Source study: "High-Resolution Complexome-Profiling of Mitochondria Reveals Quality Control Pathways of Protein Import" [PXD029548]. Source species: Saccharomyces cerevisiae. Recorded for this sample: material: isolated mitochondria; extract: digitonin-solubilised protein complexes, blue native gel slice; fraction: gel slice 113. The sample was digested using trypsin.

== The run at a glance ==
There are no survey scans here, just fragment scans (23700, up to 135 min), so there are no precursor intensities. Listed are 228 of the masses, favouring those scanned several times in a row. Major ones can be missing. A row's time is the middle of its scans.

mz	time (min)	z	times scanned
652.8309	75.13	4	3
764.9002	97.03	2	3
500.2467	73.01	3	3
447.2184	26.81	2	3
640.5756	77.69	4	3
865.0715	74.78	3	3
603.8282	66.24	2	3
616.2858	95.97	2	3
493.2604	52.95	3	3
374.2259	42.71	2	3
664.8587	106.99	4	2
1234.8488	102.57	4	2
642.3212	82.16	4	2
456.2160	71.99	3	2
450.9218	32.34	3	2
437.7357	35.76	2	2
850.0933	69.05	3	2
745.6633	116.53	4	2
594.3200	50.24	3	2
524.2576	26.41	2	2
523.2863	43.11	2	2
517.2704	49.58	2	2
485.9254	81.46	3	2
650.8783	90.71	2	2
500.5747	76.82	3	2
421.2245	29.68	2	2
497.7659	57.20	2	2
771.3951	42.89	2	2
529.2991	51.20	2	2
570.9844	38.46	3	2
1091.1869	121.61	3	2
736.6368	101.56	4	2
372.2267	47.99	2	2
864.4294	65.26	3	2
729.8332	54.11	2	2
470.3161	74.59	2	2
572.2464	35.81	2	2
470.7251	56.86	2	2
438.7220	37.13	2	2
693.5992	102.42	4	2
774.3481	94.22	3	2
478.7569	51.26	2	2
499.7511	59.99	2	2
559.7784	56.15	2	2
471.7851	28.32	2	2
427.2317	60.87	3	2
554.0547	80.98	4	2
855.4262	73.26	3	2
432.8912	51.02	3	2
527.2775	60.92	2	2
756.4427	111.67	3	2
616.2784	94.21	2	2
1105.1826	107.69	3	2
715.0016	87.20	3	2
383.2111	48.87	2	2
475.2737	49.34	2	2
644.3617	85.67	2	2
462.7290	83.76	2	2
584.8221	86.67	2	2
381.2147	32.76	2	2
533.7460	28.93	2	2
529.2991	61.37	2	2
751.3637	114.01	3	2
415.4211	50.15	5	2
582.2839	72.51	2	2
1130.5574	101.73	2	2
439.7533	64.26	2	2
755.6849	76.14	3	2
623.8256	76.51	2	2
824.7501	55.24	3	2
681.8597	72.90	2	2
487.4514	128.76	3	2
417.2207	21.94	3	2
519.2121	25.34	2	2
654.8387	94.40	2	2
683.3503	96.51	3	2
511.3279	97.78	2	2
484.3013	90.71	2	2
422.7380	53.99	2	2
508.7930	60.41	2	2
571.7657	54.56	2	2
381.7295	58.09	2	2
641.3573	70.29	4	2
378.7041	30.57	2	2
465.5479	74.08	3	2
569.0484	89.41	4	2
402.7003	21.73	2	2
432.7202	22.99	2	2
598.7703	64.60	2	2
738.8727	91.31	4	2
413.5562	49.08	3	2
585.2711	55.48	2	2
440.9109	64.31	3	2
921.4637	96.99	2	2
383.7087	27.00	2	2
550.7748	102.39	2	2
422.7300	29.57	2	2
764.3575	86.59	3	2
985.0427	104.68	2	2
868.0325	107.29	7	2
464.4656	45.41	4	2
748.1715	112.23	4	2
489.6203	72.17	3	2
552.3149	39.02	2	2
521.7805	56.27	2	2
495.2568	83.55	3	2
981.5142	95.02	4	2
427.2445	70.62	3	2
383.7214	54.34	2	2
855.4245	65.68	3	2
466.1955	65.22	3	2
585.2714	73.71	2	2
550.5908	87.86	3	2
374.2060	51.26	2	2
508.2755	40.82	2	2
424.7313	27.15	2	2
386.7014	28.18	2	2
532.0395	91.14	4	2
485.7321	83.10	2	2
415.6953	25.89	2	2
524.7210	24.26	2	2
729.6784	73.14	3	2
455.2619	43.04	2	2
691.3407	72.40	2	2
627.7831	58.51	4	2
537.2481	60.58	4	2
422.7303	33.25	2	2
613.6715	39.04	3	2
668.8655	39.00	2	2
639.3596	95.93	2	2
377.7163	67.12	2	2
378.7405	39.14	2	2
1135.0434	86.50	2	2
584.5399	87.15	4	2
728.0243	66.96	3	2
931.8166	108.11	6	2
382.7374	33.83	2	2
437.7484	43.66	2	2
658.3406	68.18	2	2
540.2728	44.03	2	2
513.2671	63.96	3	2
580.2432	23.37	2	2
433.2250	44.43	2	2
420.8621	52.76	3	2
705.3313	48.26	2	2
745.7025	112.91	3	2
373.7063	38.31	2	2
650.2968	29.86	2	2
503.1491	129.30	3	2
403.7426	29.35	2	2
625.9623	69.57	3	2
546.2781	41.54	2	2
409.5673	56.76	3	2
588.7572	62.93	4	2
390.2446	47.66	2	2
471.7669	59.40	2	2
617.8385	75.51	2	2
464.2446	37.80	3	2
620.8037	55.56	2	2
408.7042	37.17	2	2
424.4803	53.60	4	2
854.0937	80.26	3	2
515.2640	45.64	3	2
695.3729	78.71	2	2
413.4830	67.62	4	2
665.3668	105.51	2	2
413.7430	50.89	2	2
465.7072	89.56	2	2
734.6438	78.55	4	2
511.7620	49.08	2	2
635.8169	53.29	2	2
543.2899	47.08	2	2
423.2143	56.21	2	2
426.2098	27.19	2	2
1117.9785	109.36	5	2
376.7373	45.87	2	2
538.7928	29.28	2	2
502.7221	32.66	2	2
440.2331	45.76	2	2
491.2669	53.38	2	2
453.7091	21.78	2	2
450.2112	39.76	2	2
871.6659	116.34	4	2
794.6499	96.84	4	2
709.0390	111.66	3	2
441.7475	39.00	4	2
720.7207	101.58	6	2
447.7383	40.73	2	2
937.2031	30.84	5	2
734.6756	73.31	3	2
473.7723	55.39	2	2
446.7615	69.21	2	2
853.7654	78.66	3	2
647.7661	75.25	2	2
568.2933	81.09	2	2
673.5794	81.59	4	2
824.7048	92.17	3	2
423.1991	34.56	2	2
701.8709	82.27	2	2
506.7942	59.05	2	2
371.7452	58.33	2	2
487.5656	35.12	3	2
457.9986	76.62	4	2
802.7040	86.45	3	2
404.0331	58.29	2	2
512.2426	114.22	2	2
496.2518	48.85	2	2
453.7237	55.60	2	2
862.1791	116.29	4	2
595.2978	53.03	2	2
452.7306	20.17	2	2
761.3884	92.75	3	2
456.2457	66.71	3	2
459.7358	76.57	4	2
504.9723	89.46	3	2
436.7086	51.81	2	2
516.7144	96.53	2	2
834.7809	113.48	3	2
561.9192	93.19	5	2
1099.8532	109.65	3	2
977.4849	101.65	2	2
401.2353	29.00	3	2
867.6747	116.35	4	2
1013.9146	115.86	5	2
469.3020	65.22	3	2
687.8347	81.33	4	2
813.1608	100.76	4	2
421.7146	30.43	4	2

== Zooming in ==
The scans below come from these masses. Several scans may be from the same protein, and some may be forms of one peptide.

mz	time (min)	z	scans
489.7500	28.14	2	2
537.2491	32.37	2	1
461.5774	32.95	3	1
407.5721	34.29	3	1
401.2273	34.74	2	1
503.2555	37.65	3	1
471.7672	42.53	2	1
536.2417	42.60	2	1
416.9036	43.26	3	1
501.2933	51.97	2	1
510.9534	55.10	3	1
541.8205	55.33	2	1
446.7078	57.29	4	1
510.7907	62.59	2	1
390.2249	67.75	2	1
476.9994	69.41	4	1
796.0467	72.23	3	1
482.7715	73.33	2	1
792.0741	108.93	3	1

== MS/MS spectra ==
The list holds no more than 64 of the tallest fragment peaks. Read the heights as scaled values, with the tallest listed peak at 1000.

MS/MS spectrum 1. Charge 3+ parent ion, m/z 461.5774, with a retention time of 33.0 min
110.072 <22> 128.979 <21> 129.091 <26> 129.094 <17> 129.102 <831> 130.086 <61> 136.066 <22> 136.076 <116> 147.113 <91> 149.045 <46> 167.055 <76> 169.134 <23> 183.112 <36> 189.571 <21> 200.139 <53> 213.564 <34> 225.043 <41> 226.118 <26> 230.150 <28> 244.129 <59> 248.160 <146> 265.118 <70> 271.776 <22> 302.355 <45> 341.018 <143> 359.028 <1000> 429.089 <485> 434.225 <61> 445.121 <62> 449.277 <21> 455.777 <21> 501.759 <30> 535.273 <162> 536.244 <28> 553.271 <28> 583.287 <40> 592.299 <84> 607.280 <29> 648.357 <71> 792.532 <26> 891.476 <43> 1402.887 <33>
Peak identities: y1 = 147.113, y2 = 248.160, y4 = 434.225, y5 = 535.273, y6 = 648.357, y8 = 891.476, y10++ = 592.299, b2 = 200.139, b5 = 607.280, y1-H2O = 129.102, y1-NH3 = 130.086, y2-H2O = 230.150, y9-H2O++ = 501.759, y10-H2O++ = 583.287, b2-NH3 = 183.112, Y immonium = 136.076
Peptide: AKYEDKLTGETK
Probability correct: 0.99
Source protein: Aminopeptidase 2, mitochondrial (APE2, P32454)

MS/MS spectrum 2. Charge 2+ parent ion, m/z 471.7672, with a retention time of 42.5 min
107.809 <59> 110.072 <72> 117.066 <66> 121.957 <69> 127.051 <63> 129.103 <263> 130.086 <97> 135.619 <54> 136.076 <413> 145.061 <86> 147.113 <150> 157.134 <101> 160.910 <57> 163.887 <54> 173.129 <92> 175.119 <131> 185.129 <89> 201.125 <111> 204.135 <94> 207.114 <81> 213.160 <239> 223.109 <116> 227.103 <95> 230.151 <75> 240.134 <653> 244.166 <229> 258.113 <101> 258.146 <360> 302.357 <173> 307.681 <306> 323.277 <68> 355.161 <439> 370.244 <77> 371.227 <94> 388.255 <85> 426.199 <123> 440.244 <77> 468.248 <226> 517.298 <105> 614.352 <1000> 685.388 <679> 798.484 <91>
Peak identities: y1 = 147.113, y3 = 388.255, y4 = 517.298, y5 = 614.352, y5++ = 307.681, y6 = 685.388, b2 = 145.061, b3 = 258.146, y1-H2O = 129.103, y1-NH3 = 130.086, y3-H2O = 370.244, y3-NH3 = 371.227, b2-H2O = 127.051, b3-H2O = 240.134, a2 = 117.066, a3 = 230.151, internal IA-CO = 157.134, internal SI-CO = 173.129, internal IA = 185.129, internal SI = 201.125, internal PE = 227.103, internal PEQ = 355.161, internal APEQ = 426.199, internal PEQI = 468.248
Peptide: GSIAPEQIK
Probability correct: 0.99
Source protein: Nucleoporin NUP157 (NUP157, P40064)

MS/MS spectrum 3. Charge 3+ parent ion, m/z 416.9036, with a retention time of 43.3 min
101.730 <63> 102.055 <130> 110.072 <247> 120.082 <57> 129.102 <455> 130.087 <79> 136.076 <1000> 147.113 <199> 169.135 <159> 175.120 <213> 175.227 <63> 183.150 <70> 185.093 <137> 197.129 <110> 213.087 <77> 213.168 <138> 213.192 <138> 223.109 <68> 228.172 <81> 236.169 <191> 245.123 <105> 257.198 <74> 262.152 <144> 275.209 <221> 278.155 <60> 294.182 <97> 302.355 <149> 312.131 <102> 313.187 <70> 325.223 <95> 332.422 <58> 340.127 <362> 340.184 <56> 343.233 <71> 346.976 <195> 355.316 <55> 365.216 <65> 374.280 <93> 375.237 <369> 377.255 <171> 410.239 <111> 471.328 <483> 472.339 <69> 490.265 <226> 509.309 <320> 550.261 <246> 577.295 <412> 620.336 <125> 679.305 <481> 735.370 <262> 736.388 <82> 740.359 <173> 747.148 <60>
Peak identities: y1 = 147.113, y2 = 275.209, y3 = 374.280, y4 = 471.328, y4++ = 236.169, b3 = 340.127, b5 = 550.261, b6 = 679.305, y1-H2O = 129.102, y1-NH3 = 130.087, y2-H2O = 257.198, a3 = 312.131, internal PVK = 325.223, E immonium = 102.055, H immonium = 110.072
Peptide: [Formyl]-SSHPIEVPVKK
Probability correct: 0.50
Alternatives: S[Formyl]SHPIEVPVKK (prob. 0.15); SS[Formyl]HPIEVPVKK (prob. 0.15)
The fragments leave the site open.
Source protein: Aminopeptidase 2, mitochondrial (APE2, P32454)

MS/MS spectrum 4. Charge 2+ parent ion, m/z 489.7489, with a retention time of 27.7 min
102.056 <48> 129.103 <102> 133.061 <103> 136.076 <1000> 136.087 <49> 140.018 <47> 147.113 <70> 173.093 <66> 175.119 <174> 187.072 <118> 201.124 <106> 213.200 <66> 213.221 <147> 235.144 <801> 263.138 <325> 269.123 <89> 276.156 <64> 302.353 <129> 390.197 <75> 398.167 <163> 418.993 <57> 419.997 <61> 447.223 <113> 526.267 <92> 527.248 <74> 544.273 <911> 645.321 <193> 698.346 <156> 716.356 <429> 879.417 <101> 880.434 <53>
Peak identities: y1 = 147.113, y2 = 276.156, y3 = 390.197, y4 = 447.223, y5 = 544.273, y6 = 645.321, y7 = 716.356, y8 = 879.417, b2 = 263.138, y1-H2O = 129.103, y5-H2O = 526.267, y5-NH3 = 527.248, y7-H2O = 698.346, a2 = 235.144, internal AT = 173.093, internal PGN = 269.123, internal PGNE = 398.167, E immonium = 102.056, Y immonium = 136.076
Peptide: VYATPGNEK
Probability correct: 0.99
Source protein: Aminopeptidase 2, mitochondrial (APE2, P32454)

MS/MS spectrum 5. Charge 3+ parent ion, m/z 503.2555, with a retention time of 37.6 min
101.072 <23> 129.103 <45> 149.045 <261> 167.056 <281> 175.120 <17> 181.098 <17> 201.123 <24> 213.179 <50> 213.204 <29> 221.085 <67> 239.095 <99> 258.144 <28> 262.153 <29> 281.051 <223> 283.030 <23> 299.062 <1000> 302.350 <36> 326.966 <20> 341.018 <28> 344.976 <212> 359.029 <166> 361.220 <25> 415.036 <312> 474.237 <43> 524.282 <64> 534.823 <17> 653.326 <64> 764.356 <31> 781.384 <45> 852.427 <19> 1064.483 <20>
Peak identities: y1 = 175.120, y2 = 262.153, y3 = 361.220, y4 = 524.282, y5 = 653.326, y6 = 781.384, y7 = 852.427, y6-NH3 = 764.356, a2 = 201.123, Q immonium = 101.072
Peptide: IDKGNQAQEYVSR
Probability correct: 0.90
Source protein: Nucleoporin NUP157 (NUP157, P40064)

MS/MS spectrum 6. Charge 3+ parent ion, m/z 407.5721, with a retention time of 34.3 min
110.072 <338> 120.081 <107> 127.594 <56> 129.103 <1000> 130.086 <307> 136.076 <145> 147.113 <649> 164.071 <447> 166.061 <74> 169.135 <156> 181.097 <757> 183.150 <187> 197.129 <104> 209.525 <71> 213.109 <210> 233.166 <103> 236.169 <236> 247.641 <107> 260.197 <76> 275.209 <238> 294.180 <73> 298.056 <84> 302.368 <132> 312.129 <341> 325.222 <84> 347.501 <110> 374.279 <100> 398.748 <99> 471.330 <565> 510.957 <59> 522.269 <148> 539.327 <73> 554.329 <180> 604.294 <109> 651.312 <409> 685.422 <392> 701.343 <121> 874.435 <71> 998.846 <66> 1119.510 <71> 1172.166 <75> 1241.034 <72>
Peak identities: y1 = 147.113, y2 = 275.209, y3 = 374.279, y4 = 471.330, y4++ = 236.169, b3 = 312.129, b5 = 522.269, b6 = 651.312, y1-H2O = 129.103, y1-NH3 = 130.086, internal PVK = 325.222, H immonium = 110.072
Peptide: SSHPIEVPVKK
Probability correct: 0.99
Source protein: Aminopeptidase 2, mitochondrial (APE2, P32454)

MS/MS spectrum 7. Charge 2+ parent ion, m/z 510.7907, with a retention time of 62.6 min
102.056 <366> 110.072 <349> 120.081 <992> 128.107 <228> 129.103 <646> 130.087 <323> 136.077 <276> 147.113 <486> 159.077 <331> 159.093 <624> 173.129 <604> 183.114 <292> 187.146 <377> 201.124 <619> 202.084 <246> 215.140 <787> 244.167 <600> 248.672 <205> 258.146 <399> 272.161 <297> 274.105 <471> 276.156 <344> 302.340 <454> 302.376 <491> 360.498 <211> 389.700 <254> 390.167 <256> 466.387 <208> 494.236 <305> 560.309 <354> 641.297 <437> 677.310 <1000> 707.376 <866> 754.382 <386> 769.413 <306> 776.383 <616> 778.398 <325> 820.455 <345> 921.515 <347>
Peak identities: y1 = 147.113, y2 = 244.167, y5 = 560.309, y6 = 707.376, y7 = 820.455, y8 = 921.515, b2 = 201.124, y1-H2O = 129.103, y1-NH3 = 130.087, b2-H2O = 183.114, a2 = 173.129, F immonium = 120.081
Peptide: VTLFNTTPK
Probability correct: 0.99
Source protein: Aminopeptidase 2, mitochondrial (APE2, P32454)

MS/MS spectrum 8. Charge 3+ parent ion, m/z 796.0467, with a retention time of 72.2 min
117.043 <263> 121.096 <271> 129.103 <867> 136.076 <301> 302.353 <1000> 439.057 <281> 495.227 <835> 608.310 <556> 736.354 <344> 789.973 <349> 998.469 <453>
Peak identities: y4 = 495.227, y5 = 608.310, y6 = 736.354, y8 = 998.469, y1-H2O = 129.103, Y immonium = 136.076
Peptide: ASTAKPPISEQDYDFQISC[Carbamidomethyl]TK
Probability correct: 0.60
Source protein: Probable dolichyl-phosphate-mannose--protein mannosyltransferase 7 (PMT7, Q06644), if the peptide is right

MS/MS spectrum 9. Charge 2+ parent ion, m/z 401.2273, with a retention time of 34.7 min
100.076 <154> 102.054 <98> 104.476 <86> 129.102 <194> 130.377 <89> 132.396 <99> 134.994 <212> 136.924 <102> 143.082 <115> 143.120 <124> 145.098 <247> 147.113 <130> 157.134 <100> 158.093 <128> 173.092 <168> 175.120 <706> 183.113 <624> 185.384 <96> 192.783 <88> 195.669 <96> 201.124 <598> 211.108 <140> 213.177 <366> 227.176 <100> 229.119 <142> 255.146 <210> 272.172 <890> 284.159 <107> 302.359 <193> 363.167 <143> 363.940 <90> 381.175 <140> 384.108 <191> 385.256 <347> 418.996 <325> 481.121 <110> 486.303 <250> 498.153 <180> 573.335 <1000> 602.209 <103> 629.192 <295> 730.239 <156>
Peak identities: y1 = 175.120, y2 = 272.172, y3 = 385.256, y4 = 486.303, y5 = 573.335, b2 = 229.119, y1-NH3 = 158.093, y2-NH3 = 255.146, b2-H2O = 211.108, a1 = 102.054, a2 = 201.124
Peptide: EVSTIPR
Probability correct: 0.98
Source protein: Holocytochrome-c1 synthase (CYT2, Q00873)

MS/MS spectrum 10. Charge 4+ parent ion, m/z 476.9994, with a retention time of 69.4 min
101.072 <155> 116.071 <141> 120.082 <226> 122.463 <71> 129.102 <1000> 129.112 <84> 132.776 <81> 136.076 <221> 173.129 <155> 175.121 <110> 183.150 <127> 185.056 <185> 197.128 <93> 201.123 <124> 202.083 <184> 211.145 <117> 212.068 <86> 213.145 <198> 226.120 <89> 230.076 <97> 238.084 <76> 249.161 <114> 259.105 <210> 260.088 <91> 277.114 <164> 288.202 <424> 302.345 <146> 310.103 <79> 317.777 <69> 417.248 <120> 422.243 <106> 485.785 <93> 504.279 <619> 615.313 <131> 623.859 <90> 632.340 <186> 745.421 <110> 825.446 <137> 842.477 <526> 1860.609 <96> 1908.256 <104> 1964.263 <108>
Peak identities: y1 = 175.121, y2 = 288.202, y3 = 417.248, y4 = 504.279, y5 = 632.340, y6 = 745.421, y7 = 842.477, y8++ = 485.785, y10++ = 623.859, b2 = 230.076, y5-NH3 = 615.313, y7-NH3 = 825.446, b2-H2O = 212.068, a2 = 202.083, internal PL-CO = 183.150, internal PL = 211.145, Q immonium = 101.072, R immonium = 129.112, Y immonium = 136.076
Peptide: DNADDKYIKPLQSEIR
Probability correct: 0.99
Source protein: Probable dolichyl-phosphate-mannose--protein mannosyltransferase 7 (PMT7, Q06644)

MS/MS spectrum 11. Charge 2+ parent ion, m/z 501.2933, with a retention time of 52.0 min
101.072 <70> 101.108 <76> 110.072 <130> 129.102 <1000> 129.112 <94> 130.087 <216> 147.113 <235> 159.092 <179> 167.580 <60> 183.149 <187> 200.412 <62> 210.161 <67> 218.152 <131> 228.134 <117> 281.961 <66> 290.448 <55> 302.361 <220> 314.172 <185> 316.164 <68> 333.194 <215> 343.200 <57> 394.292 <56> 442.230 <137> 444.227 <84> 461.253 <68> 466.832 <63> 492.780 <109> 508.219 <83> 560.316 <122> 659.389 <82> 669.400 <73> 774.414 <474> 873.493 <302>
Peak identities: y1 = 147.113, y2 = 333.194, y3 = 461.253, y4 = 560.316, y5 = 659.389, y6 = 774.414, y7 = 873.493, b3 = 343.200, b6 = 669.400, y1-H2O = 129.102, y1-NH3 = 130.087, y2-NH3 = 316.164, y3-NH3 = 444.227, b2-H2O = 210.161, a1 = 101.108, p-NH3++ = 492.780, internal VQ = 228.134, internal VDV = 314.172, internal DVVQ = 442.230, Q immonium = 101.072, W immonium = 159.092
Peptide: KVDVVQWK
Probability correct: 0.99
Source protein: ATPase synthesis protein 25, mitochondrial (ATP25, Q03153)

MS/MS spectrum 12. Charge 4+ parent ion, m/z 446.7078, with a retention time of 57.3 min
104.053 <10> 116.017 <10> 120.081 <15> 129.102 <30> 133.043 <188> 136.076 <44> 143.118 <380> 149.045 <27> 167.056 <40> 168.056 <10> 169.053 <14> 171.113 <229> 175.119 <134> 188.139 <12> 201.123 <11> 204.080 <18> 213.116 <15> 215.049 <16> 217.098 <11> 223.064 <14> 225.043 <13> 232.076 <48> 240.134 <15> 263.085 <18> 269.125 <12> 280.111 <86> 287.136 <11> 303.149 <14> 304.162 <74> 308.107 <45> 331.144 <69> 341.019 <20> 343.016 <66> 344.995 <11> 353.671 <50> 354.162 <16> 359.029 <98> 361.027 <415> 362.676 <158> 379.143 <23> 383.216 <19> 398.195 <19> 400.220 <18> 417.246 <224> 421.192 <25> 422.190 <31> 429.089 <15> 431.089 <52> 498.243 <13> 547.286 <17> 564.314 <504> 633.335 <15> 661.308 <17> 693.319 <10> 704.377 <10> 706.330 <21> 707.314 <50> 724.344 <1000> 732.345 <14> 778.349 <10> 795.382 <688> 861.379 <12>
Peak identities: y1 = 175.119, y3 = 383.216, y4 = 498.243, y5 = 661.308, y6 = 732.345, y7 = 861.379, b6 = 693.319, y7-H2O++ = 422.190, M immonium = 104.053, Y immonium = 136.076
Peptide: TKQYGDMVEAYDHAR
Probability correct: 0.90
Source protein: Small ribosomal subunit protein mS23 (RSM25, P40496)

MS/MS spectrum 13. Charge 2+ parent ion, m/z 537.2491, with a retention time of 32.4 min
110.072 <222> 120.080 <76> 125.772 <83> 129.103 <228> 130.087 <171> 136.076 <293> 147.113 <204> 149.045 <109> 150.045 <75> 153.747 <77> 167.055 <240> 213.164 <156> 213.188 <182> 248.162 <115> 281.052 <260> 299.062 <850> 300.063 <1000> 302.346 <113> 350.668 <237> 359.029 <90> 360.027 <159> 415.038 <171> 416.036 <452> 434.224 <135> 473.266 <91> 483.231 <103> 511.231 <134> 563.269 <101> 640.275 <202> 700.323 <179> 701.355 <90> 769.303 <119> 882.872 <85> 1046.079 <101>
Peak identities: y1 = 147.113, y2 = 248.162, y4 = 434.224, y5 = 563.269, y6 = 700.323, y6++ = 350.668, b4 = 511.231, b5 = 640.275, b6 = 769.303, y1-H2O = 129.103, y1-NH3 = 130.087, H immonium = 110.072, Y immonium = 136.076
Peptide: [Gln->pyro-Glu]-QVYHEEGTK
Probability correct: 0.99
Source protein: Uncharacterized mitochondrial carrier YPR011C (YPR011C, Q12251)

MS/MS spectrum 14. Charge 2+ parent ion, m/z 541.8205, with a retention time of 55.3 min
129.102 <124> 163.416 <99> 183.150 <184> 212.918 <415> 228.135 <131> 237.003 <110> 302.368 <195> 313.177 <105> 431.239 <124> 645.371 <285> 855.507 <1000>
Peak identities: y4 = 431.239, y6 = 645.371, y8 = 855.507, b2 = 228.135
Peptide: VQPLTIGQAR
Probability correct: 0.90
Source protein: Mitochondrial translation optimization protein 1 (MTO1, P53070)

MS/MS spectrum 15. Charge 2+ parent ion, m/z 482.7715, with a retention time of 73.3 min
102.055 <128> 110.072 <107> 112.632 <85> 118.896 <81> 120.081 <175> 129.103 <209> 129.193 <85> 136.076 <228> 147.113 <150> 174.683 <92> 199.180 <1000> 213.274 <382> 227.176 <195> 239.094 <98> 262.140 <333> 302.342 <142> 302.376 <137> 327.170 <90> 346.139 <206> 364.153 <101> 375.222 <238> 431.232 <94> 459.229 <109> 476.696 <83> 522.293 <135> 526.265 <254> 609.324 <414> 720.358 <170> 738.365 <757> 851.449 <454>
Peak identities: y1 = 147.113, y2 = 262.140, y3 = 375.222, y4 = 522.293, y5 = 609.324, y6 = 738.365, y7 = 851.449, b2 = 227.176, y1-H2O = 129.103, y6-H2O = 720.358, a2 = 199.180, internal ESF-H2O = 346.139, internal ESF = 364.153, E immonium = 102.055, F immonium = 120.081
Peptide: ILESFIDK
Probability correct: 0.99
Source protein: Nucleoporin NUP157 (NUP157, P40064)

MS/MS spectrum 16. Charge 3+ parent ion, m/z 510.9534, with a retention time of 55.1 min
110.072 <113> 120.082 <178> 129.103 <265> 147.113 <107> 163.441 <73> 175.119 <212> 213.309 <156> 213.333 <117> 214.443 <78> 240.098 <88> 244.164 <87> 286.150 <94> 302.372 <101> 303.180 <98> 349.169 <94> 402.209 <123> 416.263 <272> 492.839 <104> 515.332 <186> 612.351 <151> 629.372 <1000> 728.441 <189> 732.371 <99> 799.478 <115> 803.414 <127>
Peak identities: y1 = 175.119, y2 = 303.180, y3 = 416.263, y4 = 515.332, y5 = 629.372, y6 = 728.441, y7 = 799.478, b6 = 732.371, b7 = 803.414, b7++ = 402.209, y2-NH3 = 286.150, y5-NH3 = 612.351
Peptide: M[Oxidation]KIQTNAVNVLQR
Probability correct: 0.98
Source protein: Small ribosomal subunit protein mS23 (RSM25, P40496)

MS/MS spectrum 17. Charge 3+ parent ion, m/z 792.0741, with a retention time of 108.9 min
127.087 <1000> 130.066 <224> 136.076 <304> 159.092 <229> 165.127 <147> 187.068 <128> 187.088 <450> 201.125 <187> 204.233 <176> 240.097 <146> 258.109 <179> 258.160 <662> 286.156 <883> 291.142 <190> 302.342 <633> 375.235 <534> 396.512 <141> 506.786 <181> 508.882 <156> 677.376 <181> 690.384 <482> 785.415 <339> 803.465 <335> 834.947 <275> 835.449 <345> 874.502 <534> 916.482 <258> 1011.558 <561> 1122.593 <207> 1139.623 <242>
Peak identities: y3 = 375.235, y6 = 690.384, y7 = 803.465, y8 = 874.502, y9 = 1011.558, y10 = 1139.623, y12++ = 677.376, y14++ = 785.415, y15++ = 834.947, y16++ = 916.482, b2 = 286.156, y10-NH3 = 1122.593, a2 = 258.160, internal VT = 201.125, internal EQ-H2O = 240.097, internal EQ = 258.109, Y immonium = 136.076, W immonium = 159.092, y15++ 13C = 835.449
Peptide: VWEQYVTDTLQHALSLDSLR
Probability correct: 0.99
Source protein: Aminopeptidase 2, mitochondrial (APE2, P32454)

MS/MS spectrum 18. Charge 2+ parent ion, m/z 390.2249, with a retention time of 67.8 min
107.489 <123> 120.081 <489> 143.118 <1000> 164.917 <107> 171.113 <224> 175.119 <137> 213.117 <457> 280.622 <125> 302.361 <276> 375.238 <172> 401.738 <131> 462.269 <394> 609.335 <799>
Peak identities: y1 = 175.119, y3 = 375.238, y4 = 462.269, y5 = 609.335, b2 = 171.113, a2 = 143.118, F immonium = 120.081
Peptide: GIFSSIR
Probability correct: 0.99
Source protein: Uncharacterized mitochondrial carrier YPR011C (YPR011C, Q12251)

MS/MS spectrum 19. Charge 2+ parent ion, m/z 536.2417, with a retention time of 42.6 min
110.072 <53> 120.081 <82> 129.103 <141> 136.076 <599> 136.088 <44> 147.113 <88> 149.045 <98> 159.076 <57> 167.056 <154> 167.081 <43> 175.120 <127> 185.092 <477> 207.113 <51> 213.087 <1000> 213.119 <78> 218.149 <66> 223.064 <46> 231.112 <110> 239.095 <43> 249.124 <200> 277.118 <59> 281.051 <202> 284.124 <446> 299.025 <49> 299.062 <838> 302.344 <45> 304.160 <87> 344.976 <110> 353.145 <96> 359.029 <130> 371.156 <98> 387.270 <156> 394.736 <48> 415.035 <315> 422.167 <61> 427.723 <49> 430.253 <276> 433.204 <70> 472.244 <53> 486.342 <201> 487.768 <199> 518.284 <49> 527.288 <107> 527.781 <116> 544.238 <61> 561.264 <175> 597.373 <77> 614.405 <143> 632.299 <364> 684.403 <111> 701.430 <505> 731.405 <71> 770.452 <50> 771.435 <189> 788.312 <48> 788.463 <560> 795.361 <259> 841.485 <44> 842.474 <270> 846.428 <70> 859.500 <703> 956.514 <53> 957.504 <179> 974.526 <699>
Peak identities: y1 = 175.120, y2 = 304.160, y3 = 433.204, y4 = 561.264, y5 = 632.299, y6 = 795.361, b2 = 277.118, y4-NH3 = 544.238, b3-H2O = 422.167, a2 = 249.124, F immonium = 120.081, Y immonium = 136.076
Peptide: EFYAQEER
Probability correct: 0.99
Source protein: Secretory component protein SHR3 (SHR3, Q02774)

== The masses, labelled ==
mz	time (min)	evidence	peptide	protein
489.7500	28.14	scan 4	VYATPGNEK	APE2
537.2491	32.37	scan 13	[Gln->pyro-Glu]-QVYHEEGTK	YPR011C
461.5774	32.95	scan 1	AKYEDKLTGETK	APE2
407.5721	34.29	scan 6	SSHPIEVPVKK	APE2
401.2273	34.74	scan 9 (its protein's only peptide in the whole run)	EVSTIPR	CYT2 (rests on one peptide)
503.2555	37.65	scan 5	IDKGNQAQEYVSR	NUP157
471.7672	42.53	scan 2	GSIAPEQIK	NUP157
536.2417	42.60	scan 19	EFYAQEER	SHR3
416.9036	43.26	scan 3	[Formyl]-SSHPIEVPVKK (site uncertain)	APE2
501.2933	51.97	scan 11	KVDVVQWK	ATP25
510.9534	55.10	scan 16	M[Oxidation]KIQTNAVNVLQR	RSM25
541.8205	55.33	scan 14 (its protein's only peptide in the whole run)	VQPLTIGQAR	MTO1 (rests on one peptide)
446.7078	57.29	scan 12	TKQYGDMVEAYDHAR	RSM25
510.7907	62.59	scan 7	VTLFNTTPK	APE2
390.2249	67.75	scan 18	GIFSSIR	YPR011C
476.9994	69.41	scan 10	DNADDKYIKPLQSEIR	PMT7
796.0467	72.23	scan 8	ASTAKPPISEQDYDFQISC[Carbamidomethyl]TK (uncertain)	PMT7, if the peptide is right
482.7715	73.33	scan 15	ILESFIDK	NUP157
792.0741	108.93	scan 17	VWEQYVTDTLQHALSLDSLR	APE2

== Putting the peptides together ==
- Scans 1, 3, 4, 6, 7 and 17: 5 peptides of Aminopeptidase 2, mitochondrial (APE2, P32454). These scans cover residues 209-220, 277-285, 312-320 and 439-469 of its 952 residues.
- Scans 2, 5 and 15: 3 peptides of Nucleoporin NUP157 (NUP157, P40064). These scans cover residues 974-986, 1292-1299 and 1359-1367 of its 1391 residues.
- Scans 12 and 16: 2 peptides of Small ribosomal subunit protein mS23 (RSM25, P40496). These scans cover residues 1-13 and 159-173 of its 264 residues.
- Scans 13 and 18: 2 peptides of Uncharacterized mitochondrial carrier YPR011C (YPR011C, Q12251). These scans cover residues 62-77 of its 326 residues.